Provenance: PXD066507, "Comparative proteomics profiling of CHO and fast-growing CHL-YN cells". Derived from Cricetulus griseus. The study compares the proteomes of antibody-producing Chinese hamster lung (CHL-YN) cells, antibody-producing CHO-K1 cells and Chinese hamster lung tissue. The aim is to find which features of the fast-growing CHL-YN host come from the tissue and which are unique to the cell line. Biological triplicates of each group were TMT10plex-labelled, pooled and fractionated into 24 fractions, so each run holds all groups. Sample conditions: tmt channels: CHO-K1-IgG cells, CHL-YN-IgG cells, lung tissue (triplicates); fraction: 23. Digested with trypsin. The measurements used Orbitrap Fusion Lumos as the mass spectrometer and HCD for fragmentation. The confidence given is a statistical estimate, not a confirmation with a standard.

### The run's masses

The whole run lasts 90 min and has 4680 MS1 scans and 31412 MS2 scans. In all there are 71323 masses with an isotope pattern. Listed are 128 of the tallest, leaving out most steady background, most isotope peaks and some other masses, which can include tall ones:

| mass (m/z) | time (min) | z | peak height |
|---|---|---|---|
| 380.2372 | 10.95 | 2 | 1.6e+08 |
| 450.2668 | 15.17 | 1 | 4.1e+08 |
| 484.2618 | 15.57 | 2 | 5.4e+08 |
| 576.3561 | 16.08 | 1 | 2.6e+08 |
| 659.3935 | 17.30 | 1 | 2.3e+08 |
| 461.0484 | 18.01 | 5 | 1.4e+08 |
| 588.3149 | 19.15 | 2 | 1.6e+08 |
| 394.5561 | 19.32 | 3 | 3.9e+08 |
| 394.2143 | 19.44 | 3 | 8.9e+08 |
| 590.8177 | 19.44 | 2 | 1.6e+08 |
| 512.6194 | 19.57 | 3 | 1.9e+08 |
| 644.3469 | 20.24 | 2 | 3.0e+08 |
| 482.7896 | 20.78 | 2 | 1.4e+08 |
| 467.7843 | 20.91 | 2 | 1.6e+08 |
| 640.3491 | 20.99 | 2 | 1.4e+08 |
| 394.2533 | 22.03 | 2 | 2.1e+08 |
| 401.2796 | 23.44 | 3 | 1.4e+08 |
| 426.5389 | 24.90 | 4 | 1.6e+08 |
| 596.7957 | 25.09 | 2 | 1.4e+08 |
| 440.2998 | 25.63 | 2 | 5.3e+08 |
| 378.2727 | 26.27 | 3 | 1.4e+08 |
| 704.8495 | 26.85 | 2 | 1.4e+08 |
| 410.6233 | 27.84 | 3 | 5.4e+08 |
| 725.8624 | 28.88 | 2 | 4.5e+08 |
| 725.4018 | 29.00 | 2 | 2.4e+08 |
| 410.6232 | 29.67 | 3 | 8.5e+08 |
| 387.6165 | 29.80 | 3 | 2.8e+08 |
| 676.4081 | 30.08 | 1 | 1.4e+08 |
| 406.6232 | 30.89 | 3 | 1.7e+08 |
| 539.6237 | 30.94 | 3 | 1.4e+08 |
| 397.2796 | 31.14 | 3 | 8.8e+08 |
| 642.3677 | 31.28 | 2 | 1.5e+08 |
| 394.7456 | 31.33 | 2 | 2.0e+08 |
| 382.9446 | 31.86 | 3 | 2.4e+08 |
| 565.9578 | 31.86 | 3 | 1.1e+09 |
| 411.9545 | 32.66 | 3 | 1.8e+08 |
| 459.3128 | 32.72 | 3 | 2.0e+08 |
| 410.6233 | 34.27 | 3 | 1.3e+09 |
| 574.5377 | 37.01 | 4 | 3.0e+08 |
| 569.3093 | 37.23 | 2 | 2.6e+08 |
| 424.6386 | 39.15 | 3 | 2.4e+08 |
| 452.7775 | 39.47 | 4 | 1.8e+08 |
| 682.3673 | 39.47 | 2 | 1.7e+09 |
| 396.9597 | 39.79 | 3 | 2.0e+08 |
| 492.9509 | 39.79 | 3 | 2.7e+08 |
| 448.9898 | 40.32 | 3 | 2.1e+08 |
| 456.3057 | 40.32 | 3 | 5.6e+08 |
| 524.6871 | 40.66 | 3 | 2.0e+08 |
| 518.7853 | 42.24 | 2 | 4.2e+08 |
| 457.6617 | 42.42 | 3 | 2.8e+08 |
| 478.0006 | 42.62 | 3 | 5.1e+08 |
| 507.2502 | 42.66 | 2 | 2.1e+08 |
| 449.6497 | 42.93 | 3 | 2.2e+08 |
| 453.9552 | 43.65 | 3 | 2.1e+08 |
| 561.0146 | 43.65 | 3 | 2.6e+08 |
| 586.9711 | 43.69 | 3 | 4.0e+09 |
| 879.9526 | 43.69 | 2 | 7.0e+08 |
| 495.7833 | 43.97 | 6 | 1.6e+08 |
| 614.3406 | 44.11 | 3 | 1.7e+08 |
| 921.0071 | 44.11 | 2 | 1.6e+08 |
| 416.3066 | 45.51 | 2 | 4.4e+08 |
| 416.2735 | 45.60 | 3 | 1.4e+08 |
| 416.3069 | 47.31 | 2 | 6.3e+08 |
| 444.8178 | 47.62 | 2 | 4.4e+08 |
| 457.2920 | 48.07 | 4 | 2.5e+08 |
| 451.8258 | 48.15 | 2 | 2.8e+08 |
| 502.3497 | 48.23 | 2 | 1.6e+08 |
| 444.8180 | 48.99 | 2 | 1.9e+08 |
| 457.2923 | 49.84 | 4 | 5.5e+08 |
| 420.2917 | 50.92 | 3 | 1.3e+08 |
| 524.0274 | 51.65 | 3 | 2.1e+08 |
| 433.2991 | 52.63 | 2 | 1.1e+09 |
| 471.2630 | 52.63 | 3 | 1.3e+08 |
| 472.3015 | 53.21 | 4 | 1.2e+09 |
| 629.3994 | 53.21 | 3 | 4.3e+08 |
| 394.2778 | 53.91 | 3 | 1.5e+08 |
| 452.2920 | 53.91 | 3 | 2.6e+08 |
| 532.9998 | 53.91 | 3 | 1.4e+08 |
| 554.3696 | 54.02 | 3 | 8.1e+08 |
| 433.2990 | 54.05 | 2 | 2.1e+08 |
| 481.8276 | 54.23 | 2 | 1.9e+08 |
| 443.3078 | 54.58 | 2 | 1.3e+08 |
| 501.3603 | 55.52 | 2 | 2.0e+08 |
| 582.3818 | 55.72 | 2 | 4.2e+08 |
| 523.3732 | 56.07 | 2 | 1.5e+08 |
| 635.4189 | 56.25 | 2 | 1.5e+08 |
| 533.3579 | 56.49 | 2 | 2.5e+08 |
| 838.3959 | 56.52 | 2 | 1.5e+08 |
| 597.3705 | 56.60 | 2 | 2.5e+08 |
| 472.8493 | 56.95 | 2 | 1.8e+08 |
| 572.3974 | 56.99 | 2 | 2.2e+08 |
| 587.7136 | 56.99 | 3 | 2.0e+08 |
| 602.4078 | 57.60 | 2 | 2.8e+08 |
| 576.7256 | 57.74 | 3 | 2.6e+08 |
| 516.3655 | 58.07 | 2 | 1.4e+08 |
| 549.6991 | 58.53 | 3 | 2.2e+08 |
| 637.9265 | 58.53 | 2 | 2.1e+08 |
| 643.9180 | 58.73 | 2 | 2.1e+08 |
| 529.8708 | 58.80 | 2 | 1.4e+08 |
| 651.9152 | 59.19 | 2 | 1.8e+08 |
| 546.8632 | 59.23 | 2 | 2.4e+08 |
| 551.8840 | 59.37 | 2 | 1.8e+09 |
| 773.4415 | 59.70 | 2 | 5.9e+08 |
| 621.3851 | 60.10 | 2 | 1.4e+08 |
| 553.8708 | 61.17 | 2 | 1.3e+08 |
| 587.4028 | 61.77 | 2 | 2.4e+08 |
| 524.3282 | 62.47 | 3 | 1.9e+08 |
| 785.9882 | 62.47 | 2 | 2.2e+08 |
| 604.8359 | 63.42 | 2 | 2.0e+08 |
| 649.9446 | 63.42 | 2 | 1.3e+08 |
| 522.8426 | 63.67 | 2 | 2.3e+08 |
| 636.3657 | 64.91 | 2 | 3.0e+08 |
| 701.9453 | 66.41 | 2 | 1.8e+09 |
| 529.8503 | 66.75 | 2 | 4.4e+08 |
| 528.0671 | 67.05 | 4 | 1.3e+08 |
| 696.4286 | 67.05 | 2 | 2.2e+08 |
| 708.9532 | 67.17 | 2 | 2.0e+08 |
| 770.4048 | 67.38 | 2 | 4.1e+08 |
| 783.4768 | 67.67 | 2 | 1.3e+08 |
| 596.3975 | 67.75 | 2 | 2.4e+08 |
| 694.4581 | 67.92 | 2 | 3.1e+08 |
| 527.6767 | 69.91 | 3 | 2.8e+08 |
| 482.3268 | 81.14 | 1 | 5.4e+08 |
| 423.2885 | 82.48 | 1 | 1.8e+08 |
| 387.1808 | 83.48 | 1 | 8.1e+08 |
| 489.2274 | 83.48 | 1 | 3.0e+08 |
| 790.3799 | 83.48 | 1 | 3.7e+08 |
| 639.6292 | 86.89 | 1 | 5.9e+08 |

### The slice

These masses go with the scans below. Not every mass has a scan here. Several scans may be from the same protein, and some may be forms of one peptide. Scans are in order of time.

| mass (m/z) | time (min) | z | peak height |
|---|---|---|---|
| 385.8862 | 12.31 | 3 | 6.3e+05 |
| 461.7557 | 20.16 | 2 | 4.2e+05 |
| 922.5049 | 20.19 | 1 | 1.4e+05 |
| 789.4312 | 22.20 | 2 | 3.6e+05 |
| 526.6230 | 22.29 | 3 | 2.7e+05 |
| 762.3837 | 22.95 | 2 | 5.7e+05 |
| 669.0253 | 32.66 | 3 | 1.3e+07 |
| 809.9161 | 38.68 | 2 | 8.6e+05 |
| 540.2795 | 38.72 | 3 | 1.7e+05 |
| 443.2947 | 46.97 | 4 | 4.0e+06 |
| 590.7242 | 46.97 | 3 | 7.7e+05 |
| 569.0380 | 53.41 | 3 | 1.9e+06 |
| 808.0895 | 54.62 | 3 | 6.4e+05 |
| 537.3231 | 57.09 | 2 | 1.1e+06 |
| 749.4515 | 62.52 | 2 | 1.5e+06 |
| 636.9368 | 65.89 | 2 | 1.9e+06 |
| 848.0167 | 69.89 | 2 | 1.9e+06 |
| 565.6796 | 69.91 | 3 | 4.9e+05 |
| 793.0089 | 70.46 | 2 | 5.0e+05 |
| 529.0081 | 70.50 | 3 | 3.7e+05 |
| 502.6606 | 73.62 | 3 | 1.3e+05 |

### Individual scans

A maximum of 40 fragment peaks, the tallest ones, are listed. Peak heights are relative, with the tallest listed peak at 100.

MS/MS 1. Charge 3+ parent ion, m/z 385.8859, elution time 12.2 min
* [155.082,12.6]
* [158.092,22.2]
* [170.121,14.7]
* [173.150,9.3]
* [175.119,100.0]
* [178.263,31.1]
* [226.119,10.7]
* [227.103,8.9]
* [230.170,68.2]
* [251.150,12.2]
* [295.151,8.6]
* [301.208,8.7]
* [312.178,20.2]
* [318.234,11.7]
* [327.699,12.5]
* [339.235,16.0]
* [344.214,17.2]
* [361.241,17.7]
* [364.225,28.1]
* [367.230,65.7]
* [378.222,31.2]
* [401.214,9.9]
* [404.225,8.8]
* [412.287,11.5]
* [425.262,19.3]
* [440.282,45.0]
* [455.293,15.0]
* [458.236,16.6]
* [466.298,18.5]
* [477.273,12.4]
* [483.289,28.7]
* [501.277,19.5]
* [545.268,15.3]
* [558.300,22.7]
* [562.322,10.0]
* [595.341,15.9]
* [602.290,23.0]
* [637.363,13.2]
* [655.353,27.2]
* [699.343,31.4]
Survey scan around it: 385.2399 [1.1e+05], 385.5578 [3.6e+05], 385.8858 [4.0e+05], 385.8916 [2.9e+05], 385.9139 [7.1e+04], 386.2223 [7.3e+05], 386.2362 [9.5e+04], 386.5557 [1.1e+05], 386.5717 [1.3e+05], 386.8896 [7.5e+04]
Peak assignments: 175.119: y1 +R, 401.214: y3 +PE, 458.236: y4 +G, 545.268: y5 +S, 602.290: y6 +G, 699.343: y7 +P, 301.208: b1 +[TMT6plex]-A, 378.222: b6^2+, 158.092: y1-NH3, 440.282: b2-NH3, 230.170: tag ion
Leading candidate: [TMT6plex]-ARPGSGPER
Confidence in the match: 0.99
Source protein: Diacylglycerol kinase (Dgkq, A0A9J7H626)
Probably mixed in: [TMT6plex]-NRPGPQTR (3+, m/z 385.56): 404.225: y3, 501.277: y4, 558.300: y5, 655.353: y6

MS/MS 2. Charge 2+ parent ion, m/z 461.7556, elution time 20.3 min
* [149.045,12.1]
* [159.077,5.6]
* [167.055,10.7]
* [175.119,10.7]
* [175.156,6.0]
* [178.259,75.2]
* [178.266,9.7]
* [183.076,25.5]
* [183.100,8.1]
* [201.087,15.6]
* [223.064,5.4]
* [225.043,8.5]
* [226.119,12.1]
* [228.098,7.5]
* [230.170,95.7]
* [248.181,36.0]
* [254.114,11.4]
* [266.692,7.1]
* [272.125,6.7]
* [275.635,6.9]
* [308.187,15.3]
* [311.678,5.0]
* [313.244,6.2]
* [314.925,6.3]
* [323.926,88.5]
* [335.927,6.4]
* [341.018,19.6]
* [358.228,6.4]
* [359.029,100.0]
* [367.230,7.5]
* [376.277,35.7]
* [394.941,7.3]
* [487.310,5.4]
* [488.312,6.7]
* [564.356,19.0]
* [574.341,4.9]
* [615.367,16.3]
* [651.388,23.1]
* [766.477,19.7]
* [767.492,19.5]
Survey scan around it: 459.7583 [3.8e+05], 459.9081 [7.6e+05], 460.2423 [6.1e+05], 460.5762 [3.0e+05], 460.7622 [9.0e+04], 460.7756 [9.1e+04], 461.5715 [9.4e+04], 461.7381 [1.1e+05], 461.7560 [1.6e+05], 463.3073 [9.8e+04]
Peak assignments: 376.277: y1 +K[TMT6plex], 564.356: y3 +TS, 651.388: y4 +S, 201.087: b2 +[Acetyl]-AS, 272.125: b3 +A, 183.076: b2-H2O, 254.114: b3-H2O, 230.170: tag ion
Leading candidate: [Acetyl]-ASASTSK[TMT6plex]
Confidence in the match: 0.95
Source protein: Myotubularin (H671_xg20334, A0A061HY71)

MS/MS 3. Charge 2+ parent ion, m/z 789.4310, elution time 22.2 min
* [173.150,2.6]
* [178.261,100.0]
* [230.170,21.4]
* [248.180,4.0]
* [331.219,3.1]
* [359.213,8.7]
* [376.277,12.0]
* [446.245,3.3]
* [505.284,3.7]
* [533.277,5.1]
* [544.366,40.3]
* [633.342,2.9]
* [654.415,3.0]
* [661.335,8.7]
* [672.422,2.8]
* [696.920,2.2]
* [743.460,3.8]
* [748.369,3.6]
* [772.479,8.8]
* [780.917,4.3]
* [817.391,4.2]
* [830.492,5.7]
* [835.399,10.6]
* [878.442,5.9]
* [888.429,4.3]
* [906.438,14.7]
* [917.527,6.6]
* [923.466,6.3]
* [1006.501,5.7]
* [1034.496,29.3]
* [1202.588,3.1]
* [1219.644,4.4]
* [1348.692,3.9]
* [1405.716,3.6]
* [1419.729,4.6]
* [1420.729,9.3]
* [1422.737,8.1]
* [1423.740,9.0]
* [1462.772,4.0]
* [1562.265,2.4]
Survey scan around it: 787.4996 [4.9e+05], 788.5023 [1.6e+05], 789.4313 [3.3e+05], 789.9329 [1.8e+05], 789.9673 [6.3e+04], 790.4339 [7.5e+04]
Peak assignments: 376.277: y1 +K[TMT6plex], 544.366: y3 +PA, 672.422: y4 +Q, 743.460: y5 +A, 830.492: y6 +S, 917.527: y7 +S, 1219.644: y10 +SSQ, 359.213: b1 +[TMT6plex]-E, 446.245: b2 +S, 533.277: b3 +S, 661.335: b4 +Q, 748.369: b5 +S, 835.399: b6 +S, 906.438: b7 +A, 1034.496: b8 +Q, 1202.588: b10 +PA, 654.415: y4-H2O, 817.391: b6-H2O, 888.429: b7-H2O, 331.219: a1, 505.284: a3, 633.342: a4, 878.442: a7, 1006.501: a8, 780.917: p-NH3^2+, 230.170: tag ion
Leading candidate: [TMT6plex]-ESSQSSAQPAK[TMT6plex]
Confidence in the match: 0.99
Source protein: DNA/RNA-binding protein KIN17 (Kin, G3GR62)

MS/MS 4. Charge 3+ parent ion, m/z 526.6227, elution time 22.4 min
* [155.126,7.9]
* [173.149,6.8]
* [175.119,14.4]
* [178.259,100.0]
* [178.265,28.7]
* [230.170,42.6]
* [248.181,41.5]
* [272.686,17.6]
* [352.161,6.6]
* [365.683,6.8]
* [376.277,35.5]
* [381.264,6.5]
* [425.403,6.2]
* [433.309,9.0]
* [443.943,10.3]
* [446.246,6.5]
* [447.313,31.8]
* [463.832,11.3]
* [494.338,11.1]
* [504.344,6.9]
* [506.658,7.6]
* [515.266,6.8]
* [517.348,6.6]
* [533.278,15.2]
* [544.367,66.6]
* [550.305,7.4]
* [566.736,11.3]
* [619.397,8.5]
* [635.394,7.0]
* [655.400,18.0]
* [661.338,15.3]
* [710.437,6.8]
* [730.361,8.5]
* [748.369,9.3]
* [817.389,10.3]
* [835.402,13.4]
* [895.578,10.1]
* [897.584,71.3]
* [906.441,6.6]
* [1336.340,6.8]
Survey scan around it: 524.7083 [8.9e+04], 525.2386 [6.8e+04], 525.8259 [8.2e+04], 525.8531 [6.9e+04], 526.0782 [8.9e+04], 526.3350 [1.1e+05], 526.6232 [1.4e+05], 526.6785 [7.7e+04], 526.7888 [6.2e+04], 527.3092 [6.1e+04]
Same neutral mass as scan 3, in a different charge state and at about the same time. The peaks in common include scan 3's b2, b3, b4, b5, b6, b7, y1 and y3.
Peak assignments: 376.277: y1 +K[TMT6plex], 447.313: y2 +A, 544.367: y3 +P, 272.686: y3^2+, 446.246: b2 +[TMT6plex]-ES, 533.278: b3 +S, 661.338: b4 +Q, 748.369: b5 +S, 835.402: b6 +S, 906.441: b7 +A, 655.400: y4-NH3, 515.266: b3-H2O, 730.361: b5-H2O, 817.389: b6-H2O, 230.170: tag ion
Leading candidate: [TMT6plex]-ESSQSSAQPAK[TMT6plex]
Confidence in the match: 0.99
Source protein: DNA/RNA-binding protein KIN17 (Kin, G3GR62)

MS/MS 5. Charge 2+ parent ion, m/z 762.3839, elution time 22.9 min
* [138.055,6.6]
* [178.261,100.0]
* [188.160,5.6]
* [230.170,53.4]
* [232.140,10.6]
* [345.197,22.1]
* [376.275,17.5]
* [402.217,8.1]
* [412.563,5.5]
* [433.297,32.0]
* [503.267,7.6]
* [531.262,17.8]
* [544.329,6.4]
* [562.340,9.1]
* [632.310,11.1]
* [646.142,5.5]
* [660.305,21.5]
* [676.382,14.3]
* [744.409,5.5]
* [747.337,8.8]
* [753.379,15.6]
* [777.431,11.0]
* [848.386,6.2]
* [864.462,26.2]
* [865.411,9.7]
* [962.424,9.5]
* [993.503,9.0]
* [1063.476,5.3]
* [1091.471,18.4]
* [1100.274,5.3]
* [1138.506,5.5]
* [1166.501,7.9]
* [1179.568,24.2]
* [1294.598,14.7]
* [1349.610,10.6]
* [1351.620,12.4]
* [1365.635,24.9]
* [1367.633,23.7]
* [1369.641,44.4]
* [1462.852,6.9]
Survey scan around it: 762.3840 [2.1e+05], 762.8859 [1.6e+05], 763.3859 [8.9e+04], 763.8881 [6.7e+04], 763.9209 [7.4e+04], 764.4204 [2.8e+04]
Peak assignments: 376.275: y1 +K[TMT6plex], 433.297: y2 +G, 562.340: y3 +E, 676.382: y4 +N, 777.431: y5 +T, 864.462: y6 +S, 993.503: y7 +E, 1179.568: y9 +GE, 345.197: b1 +[TMT6plex]-D, 402.217: b2 +G, 531.262: b3 +E, 660.305: b4 +E, 747.337: b5 +S, 848.386: b6 +T, 962.424: b7 +N, 1091.471: b8 +E, 544.329: y3-H2O, 503.267: a3, 632.310: a4, 1063.476: a8, 753.379: p-H2O^2+, 230.170: tag ion
Leading candidate: [TMT6plex]-DGEESTNEGK[TMT6plex]
Confidence in the match: 0.99
Source protein: Proline and serine-rich protein 1 (Proser1, A0A9J7F9K5)

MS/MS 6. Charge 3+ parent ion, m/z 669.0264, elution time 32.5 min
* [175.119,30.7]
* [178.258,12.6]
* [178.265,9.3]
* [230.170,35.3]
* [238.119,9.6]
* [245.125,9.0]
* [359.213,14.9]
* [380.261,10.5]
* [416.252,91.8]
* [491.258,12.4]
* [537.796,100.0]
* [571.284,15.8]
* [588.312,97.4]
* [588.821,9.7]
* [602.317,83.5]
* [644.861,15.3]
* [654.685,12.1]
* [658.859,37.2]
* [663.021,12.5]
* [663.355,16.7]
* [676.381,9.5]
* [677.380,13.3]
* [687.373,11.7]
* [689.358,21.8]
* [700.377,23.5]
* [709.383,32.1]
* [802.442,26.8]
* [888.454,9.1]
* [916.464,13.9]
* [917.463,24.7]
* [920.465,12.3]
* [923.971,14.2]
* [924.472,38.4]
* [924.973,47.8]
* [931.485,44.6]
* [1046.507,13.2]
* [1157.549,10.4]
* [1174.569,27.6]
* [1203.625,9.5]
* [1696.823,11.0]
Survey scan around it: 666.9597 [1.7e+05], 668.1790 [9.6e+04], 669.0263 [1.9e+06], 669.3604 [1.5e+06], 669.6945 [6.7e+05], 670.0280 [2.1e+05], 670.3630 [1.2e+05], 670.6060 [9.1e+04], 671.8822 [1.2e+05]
Peak assignments: 175.119: y1 +R, 491.258: y5, 588.312: y6 +P, 689.358: y7 +T, 802.442: y8 +L, 931.485: y9 +E, 1046.507: y10 +D, 1174.569: y11 +Q, 359.213: b1 +[TMT6plex]-E, 416.252: b3^2+ +K[TMT6plex]D, 537.796: b5^2+ +QD, 1203.625: b6 +E, 602.317: b6^2+, 658.859: b7^2+ +L, 709.383: b8^2+ +T, 245.125: y2-NH3, 571.284: y6-NH3, 1157.549: y11-NH3, 700.377: b8-H2O^2+, 663.021: p-H2O^3+, 663.355: p-NH3^3+, 230.170: tag ion
Leading candidate: [TMT6plex]-EK[TMT6plex]DQDELTPGTASR
Confidence in the match: 0.99
Source protein: Scaffold attachment factor B2 isoform X1 (Safb2, A0A9J7H1T5)

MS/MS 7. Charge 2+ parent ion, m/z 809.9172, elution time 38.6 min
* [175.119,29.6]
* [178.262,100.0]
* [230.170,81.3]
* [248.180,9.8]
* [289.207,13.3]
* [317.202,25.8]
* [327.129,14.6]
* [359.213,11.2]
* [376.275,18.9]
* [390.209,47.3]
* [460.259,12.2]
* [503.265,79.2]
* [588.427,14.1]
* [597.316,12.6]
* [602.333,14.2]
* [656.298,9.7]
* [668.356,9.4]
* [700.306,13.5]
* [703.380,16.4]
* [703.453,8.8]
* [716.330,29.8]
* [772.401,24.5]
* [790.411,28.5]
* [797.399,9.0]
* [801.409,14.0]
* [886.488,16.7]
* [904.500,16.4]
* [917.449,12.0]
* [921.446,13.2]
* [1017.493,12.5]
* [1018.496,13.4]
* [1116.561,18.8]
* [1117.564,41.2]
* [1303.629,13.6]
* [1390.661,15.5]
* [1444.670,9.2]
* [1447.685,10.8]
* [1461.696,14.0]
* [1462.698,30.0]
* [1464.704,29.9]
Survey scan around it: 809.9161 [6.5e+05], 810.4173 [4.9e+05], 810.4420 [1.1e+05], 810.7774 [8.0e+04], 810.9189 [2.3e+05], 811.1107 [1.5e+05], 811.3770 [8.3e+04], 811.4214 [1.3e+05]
Peak assignments: 175.119: y1 +R, 390.209: y3 +TN, 716.330: y7, 1017.493: y10 +TSL, 1116.561: y11 +V, 317.202: b1 +[TMT6plex]-S, 503.265: b3 +AD, 602.333: b4 +V, 703.380: b5 +T, 790.411: b6 +S, 772.401: b6-H2O, 289.207: a1, 327.129: int PGGD, 230.170: tag ion, 1018.496: y10 iso1
Leading candidate: [TMT6plex]-SADVTSLPGGDTNR
Confidence in the match: 0.99
Source protein: Phosphatidylinositol 4-phosphate 3-kinase C2 domain-containing subunit alpha (Pik3c2a, A0A8C2LR00)

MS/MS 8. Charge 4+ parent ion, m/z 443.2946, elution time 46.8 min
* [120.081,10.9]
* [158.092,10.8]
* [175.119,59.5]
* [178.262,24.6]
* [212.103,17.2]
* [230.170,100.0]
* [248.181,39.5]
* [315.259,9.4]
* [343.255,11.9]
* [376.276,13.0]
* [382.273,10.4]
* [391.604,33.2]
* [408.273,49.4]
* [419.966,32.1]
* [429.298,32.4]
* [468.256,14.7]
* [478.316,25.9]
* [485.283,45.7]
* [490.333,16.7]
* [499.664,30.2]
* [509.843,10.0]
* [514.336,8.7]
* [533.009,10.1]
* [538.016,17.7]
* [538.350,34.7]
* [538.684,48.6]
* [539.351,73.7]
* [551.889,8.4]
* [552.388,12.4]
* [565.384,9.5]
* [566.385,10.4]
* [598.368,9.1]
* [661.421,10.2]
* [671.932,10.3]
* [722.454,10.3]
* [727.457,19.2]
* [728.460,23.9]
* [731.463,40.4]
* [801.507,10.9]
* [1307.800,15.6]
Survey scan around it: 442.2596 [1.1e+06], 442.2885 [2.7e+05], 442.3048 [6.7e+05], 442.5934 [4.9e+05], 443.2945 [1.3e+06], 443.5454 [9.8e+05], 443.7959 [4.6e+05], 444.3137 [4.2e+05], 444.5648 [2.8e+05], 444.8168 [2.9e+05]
Peak assignments: 175.119: y1 +R, 485.283: y4 +PNV, 598.368: y5 +I, 478.316: y6^2+ +K[TMT6plex], 343.255: b1 +[TMT6plex]-L, 408.273: b3^2+ +K[TMT6plex]D, 391.604: b4^3+ +K[TMT6plex], 429.298: b5^3+ +I, 499.664: b7^3+ +PN, 158.092: y1-NH3, 468.256: y4-NH3, 315.259: a1, 230.170: tag ion
Leading candidate: [TMT6plex]-LK[TMT6plex]DK[TMT6plex]IPNVR
Confidence in the match: 0.99
Source protein: Condensin complex subunit 3 isoform X1 (Ncapg, A0A9J7EZH4)

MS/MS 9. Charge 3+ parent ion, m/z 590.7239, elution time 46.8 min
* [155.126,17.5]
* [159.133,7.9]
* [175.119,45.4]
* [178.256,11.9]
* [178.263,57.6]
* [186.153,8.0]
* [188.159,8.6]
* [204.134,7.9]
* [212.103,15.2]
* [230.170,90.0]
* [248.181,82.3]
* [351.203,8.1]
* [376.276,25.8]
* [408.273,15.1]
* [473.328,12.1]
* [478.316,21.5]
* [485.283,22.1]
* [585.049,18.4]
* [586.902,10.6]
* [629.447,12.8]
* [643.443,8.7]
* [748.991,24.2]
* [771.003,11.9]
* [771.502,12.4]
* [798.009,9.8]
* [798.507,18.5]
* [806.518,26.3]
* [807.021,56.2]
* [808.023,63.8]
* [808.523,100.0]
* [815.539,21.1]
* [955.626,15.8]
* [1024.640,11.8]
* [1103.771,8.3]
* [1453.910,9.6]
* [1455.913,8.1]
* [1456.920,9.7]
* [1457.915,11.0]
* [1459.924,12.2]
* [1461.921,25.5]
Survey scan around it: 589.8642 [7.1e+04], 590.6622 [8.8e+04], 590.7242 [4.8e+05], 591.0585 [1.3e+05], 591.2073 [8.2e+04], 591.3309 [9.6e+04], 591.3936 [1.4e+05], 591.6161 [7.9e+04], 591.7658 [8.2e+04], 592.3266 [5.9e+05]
Same neutral mass as scan 8, at another charge and at about the same time. Recurring here: that scan's b3^2+, y1, y4 and y6^2+.
Peak assignments: 175.119: y1 +R, 485.283: y4 +PNV, 955.626: y6 +K[TMT6plex]I, 478.316: y6^2+, 815.539: b3 +[TMT6plex]-LK[TMT6plex]D, 408.273: b3^2+, 586.902: b4^2+ +K[TMT6plex], 643.443: b5^2+ +I, 748.991: b7^2+ +PN, 798.507: b3-NH3, 585.049: p-NH3^3+, 230.170: tag ion
Leading candidate: [TMT6plex]-LK[TMT6plex]DK[TMT6plex]IPNVR
Confidence in the match: 0.99
Source protein: Condensin complex subunit 3 isoform X1 (Ncapg, A0A9J7EZH4)

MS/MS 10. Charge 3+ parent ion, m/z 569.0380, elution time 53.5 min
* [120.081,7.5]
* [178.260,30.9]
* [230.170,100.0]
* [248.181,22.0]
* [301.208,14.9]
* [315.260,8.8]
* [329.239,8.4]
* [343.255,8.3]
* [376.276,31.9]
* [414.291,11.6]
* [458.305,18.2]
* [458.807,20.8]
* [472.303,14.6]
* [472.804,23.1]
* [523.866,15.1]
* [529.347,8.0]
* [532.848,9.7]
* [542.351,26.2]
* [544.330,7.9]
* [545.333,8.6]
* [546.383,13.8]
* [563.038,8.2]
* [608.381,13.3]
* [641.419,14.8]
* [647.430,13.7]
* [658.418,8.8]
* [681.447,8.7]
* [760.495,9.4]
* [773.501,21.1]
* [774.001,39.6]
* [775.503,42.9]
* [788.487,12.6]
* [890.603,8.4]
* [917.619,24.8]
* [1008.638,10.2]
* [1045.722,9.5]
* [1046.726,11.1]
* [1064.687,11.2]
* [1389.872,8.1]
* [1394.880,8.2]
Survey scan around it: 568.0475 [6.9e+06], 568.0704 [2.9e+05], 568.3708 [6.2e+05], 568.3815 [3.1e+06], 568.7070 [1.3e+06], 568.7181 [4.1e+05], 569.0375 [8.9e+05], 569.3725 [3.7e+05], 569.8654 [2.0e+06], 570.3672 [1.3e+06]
Peak assignments: no ion series assigned
Leading candidate: unidentified

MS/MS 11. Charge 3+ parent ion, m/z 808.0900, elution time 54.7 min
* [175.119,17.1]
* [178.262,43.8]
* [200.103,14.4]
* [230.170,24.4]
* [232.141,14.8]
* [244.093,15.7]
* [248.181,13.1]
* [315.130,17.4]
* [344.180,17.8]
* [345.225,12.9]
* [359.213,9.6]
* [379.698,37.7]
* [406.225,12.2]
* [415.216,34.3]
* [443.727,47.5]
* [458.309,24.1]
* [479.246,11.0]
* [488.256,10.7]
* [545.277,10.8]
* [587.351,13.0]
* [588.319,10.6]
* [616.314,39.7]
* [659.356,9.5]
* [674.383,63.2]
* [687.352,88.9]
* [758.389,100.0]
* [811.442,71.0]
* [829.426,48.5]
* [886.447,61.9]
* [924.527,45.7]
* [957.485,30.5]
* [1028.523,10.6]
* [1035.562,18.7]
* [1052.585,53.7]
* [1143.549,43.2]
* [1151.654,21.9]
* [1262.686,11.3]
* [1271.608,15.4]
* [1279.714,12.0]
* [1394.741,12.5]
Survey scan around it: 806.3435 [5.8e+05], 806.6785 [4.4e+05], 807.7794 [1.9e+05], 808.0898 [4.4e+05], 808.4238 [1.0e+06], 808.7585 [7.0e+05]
Peak assignments: 175.119: y1 +R, 232.141: y2 +G, 345.225: y3 +L, 458.309: y4 +L, 587.351: y5 +E, 674.383: y6 +S, 811.442: y7 +H, 406.225: y7^2+, 924.527: y8 +L, 1052.585: y9 +Q, 1151.654: y10 +V, 1279.714: y11 +Q, 1394.741: y12 +D, 359.213: b1 +[TMT6plex]-E, 488.256: b2 +E, 545.277: b3 +G, 616.314: b4 +A, 687.352: b5 +A, 758.389: b6 +A, 829.426: b7 +A, 886.447: b8 +G, 957.485: b9 +A, 1028.523: b10 +A, 1143.549: b11 +D, 1271.608: b12 +Q, 1035.562: y9-NH3, 1262.686: y11-NH3, 588.319: a4, 659.356: a5, 200.103: int GAA, 244.093: int DQ, 315.130: int ADQ, 230.170: tag ion
Leading candidate: [TMT6plex]-EEGAAAAGAADQVQLHSELLGR
Confidence in the match: 0.99
Source protein: Homeobox protein SIX4 isoform X2 (Six4, A0A9J7JJI8)

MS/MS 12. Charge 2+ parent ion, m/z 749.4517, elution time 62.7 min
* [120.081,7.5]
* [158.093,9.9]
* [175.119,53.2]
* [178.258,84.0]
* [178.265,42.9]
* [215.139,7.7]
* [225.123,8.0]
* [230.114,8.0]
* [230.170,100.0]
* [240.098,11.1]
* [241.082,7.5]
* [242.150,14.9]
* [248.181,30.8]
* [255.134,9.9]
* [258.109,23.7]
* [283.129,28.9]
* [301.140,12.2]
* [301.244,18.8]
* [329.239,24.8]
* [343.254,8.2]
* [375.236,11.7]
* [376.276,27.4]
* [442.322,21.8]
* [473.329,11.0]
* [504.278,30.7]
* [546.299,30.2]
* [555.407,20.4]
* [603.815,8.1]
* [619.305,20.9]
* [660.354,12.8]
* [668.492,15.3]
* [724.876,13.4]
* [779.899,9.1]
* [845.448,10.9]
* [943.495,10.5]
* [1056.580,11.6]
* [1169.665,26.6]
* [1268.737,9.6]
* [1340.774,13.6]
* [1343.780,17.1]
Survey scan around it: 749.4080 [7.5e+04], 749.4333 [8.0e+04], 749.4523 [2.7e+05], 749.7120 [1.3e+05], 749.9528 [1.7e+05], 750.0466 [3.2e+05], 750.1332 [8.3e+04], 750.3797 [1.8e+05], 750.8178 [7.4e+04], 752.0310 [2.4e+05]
Peak assignments: 175.119: y1 +R, 943.495: y8, 1056.580: y9 +L, 1169.665: y10 +L, 329.239: b1 +[TMT6plex]-V, 442.322: b2 +L, 555.407: b3 +L, 668.492: b4 +L, 158.093: y1-NH3, 301.244: a1, 230.170: tag ion
Leading candidate: [TMT6plex]-VLLLQQGLNDR
Confidence in the match: 0.99
Source protein: Condensin complex subunit 3 isoform X1 (Ncapg, A0A9J7EZH4)

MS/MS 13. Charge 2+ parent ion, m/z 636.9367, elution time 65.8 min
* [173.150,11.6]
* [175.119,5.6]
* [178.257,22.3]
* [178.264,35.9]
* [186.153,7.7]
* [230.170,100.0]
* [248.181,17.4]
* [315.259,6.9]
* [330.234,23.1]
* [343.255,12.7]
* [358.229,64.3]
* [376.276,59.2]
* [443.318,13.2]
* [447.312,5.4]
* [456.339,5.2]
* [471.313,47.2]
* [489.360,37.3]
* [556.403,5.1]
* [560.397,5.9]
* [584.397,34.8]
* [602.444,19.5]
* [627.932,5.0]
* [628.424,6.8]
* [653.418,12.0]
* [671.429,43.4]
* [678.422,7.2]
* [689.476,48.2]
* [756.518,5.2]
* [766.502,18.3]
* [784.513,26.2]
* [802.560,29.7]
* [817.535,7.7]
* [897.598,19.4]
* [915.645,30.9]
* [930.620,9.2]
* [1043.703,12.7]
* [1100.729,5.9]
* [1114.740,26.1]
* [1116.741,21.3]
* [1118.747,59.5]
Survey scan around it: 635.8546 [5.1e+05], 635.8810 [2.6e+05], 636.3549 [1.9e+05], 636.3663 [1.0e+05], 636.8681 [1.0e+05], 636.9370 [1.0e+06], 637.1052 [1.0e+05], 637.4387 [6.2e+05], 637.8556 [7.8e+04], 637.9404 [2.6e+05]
Peak assignments: 376.276: y1 +K[TMT6plex], 489.360: y2 +I, 602.444: y3 +I, 689.476: y4 +S, 802.560: y5 +L, 915.645: y6 +L, 358.229: b1 +[TMT6plex]-Q, 471.313: b2 +L, 584.397: b3 +L, 671.429: b4 +S, 784.513: b5 +I, 897.598: b6 +I, 653.418: b4-H2O, 766.502: b5-H2O, 330.234: a1, 443.318: a2, 556.403: a3, 756.518: a5, 627.932: p-H2O^2+, 628.424: p-NH3^2+, 230.170: tag ion
Leading candidate: [TMT6plex]-QLLSIIK[TMT6plex]
Confidence in the match: 0.98
Source protein: Nucleolar protein 11 isoform X5 (Nol11, A0A9J7GB79)

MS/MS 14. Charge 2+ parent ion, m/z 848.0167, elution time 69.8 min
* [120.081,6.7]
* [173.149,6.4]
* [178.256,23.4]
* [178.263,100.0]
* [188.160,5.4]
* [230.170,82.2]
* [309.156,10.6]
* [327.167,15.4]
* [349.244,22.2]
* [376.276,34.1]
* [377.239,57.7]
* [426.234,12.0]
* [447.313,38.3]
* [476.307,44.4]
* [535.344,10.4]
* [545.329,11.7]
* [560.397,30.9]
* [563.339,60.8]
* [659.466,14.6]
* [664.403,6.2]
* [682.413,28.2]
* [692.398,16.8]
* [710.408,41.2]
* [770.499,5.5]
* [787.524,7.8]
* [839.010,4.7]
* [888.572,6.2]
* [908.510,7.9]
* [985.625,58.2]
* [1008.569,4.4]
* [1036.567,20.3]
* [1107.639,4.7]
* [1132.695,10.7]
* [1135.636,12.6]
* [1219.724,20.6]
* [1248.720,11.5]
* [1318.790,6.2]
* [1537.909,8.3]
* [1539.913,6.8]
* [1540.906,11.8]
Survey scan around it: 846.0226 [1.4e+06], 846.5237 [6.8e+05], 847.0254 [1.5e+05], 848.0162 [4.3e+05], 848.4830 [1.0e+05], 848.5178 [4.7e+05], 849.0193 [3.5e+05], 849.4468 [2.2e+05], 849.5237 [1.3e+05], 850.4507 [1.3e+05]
Peak assignments: 376.276: y1 +K[TMT6plex], 447.313: y2 +A, 560.397: y3 +L, 659.466: y4 +V, 787.524: y5 +Q, 888.572: y6 +T, 985.625: y7 +P, 1132.695: y8 +F, 1219.724: y9 +S, 1318.790: y10 +V, 377.239: b1 +[TMT6plex]-F, 476.307: b2 +V, 563.339: b3 +S, 710.408: b4 +F, 908.510: b6 +PT, 1036.567: b7 +Q, 1135.636: b8 +V, 1248.720: b9 +L, 770.499: y5-NH3, 545.329: b3-H2O, 692.398: b4-H2O, 349.244: a1, 535.344: a3, 682.413: a4, 1008.569: a7, 1107.639: a8, 839.010: p-H2O^2+, 309.156: int PTQ-H2O, 327.167: int PTQ, 426.234: int PTQV, 120.081: imm. F, 230.170: tag ion
Leading candidate: [TMT6plex]-FVSFPTQVLAK[TMT6plex]
Confidence in the match: 0.99
Source protein: Adenosine 3'-phospho 5'-phosphosulfate transporter 1 (Slc35b2, A0A9J7J1R8)

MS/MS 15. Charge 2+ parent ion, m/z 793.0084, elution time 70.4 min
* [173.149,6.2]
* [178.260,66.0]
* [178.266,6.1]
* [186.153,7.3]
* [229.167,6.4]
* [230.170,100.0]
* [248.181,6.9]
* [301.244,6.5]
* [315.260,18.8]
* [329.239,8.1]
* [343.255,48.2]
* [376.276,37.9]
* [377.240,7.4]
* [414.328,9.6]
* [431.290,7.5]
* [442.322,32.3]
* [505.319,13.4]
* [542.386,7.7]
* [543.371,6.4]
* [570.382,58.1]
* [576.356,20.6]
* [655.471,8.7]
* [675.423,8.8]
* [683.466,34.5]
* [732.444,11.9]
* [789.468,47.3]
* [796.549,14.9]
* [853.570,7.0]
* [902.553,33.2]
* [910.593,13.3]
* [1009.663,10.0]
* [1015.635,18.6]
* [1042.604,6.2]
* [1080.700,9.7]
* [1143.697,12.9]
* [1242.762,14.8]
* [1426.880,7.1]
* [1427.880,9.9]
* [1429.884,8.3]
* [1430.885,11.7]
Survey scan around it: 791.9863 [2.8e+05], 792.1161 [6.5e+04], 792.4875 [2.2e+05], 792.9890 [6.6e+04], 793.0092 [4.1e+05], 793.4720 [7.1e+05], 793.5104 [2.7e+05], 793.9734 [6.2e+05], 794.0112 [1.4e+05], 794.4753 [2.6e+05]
Peak assignments: 376.276: y1 +K[TMT6plex], 505.319: y2 +E, 576.356: y3 +A, 675.423: y4 +V, 732.444: y5 +G, 789.468: y6 +G, 902.553: y7 +L, 1015.635: y8 +L, 1143.697: y9 +Q, 1242.762: y10 +V, 343.255: b1 +[TMT6plex]-L, 442.322: b2 +V, 570.382: b3 +Q, 683.466: b4 +L, 796.549: b5 +L, 853.570: b6 +G, 910.593: b7 +G, 1009.663: b8 +V, 1080.700: b9 +A, 315.260: a1, 414.328: a2, 542.386: a3, 655.471: a4, 230.170: tag ion
Leading candidate: [TMT6plex]-LVQLLGGVAEK[TMT6plex]
Confidence in the match: 0.99
Source protein: Phosphatidylinositol 4-phosphate 3-kinase C2 domain-containing subunit alpha (Pik3c2a, A0A8C2LR00)

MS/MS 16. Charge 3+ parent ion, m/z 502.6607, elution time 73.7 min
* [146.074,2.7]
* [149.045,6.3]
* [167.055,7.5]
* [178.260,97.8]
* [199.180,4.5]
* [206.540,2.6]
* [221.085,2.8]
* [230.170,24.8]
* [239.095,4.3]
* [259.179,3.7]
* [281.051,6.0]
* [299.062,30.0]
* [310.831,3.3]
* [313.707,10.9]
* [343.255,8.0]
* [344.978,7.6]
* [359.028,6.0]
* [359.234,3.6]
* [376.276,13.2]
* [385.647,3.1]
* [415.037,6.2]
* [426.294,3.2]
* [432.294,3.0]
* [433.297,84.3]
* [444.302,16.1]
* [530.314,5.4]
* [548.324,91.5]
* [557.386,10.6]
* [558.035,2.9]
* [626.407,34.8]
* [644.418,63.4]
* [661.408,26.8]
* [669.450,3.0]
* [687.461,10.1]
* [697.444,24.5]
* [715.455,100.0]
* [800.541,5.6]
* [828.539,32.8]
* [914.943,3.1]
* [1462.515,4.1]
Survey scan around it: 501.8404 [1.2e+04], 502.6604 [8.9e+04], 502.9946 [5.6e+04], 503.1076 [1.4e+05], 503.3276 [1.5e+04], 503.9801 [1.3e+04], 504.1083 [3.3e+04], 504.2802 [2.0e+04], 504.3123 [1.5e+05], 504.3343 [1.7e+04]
Peak assignments: no ion series assigned
Leading candidate: no peptide assigned

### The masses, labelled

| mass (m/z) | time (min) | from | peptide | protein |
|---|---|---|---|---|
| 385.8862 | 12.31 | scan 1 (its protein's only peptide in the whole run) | [TMT6plex]-ARPGSGPER | Dgkq (rests on one peptide) |
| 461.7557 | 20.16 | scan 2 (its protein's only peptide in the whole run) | [Acetyl]-ASASTSK[TMT6plex] | Myotubularin (A0A061HY71) (rests on one peptide) |
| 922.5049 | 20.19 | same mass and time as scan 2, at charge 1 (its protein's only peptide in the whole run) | [Acetyl]-ASASTSK[TMT6plex] | Myotubularin (A0A061HY71) (rests on one peptide) |
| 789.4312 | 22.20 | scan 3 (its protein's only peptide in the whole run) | [TMT6plex]-ESSQSSAQPAK[TMT6plex] | Kin (rests on one peptide) |
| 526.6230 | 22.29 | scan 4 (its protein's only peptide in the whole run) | [TMT6plex]-ESSQSSAQPAK[TMT6plex] | Kin (rests on one peptide) |
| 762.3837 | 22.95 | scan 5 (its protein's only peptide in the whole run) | [TMT6plex]-DGEESTNEGK[TMT6plex] | Proser1 (rests on one peptide) |
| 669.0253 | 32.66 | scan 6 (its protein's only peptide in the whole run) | [TMT6plex]-EK[TMT6plex]DQDELTPGTASR | Safb2 (rests on one peptide) |
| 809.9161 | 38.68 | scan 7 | [TMT6plex]-SADVTSLPGGDTNR | Pik3c2a |
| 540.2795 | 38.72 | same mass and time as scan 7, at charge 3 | [TMT6plex]-SADVTSLPGGDTNR | Pik3c2a |
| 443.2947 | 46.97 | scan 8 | [TMT6plex]-LK[TMT6plex]DK[TMT6plex]IPNVR | Ncapg |
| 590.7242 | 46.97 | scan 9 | [TMT6plex]-LK[TMT6plex]DK[TMT6plex]IPNVR | Ncapg |
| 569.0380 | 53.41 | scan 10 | unlabelled | - |
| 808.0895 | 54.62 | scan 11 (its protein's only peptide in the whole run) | [TMT6plex]-EEGAAAAGAADQVQLHSELLGR | Six4 (rests on one peptide) |
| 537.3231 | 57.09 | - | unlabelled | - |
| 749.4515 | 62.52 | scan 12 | [TMT6plex]-VLLLQQGLNDR | Ncapg |
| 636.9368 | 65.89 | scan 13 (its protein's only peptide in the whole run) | [TMT6plex]-QLLSIIK[TMT6plex] | Nol11 (rests on one peptide) |
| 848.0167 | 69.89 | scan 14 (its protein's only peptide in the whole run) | [TMT6plex]-FVSFPTQVLAK[TMT6plex] | Slc35b2 (rests on one peptide) |
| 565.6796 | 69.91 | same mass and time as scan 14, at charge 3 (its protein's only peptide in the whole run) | [TMT6plex]-FVSFPTQVLAK[TMT6plex] | Slc35b2 (rests on one peptide) |
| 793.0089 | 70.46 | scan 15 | [TMT6plex]-LVQLLGGVAEK[TMT6plex] | Pik3c2a |
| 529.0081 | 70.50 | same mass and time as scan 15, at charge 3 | [TMT6plex]-LVQLLGGVAEK[TMT6plex] | Pik3c2a |
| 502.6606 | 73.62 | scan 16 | unlabelled | - |

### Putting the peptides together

- Scans 7 and 15: 2 peptides of Phosphatidylinositol 4-phosphate 3-kinase C2 domain-containing subunit alpha (Pik3c2a, A0A8C2LR00). These scans cover residues 616-629 and 1052-1062 of its 1686 residues.
- Scans 8, 9 and 12: 2 peptides of Condensin complex subunit 3 isoform X1 (Ncapg, A0A9J7EZH4). These scans cover residues 150-158 and 246-256 of its 1003 residues.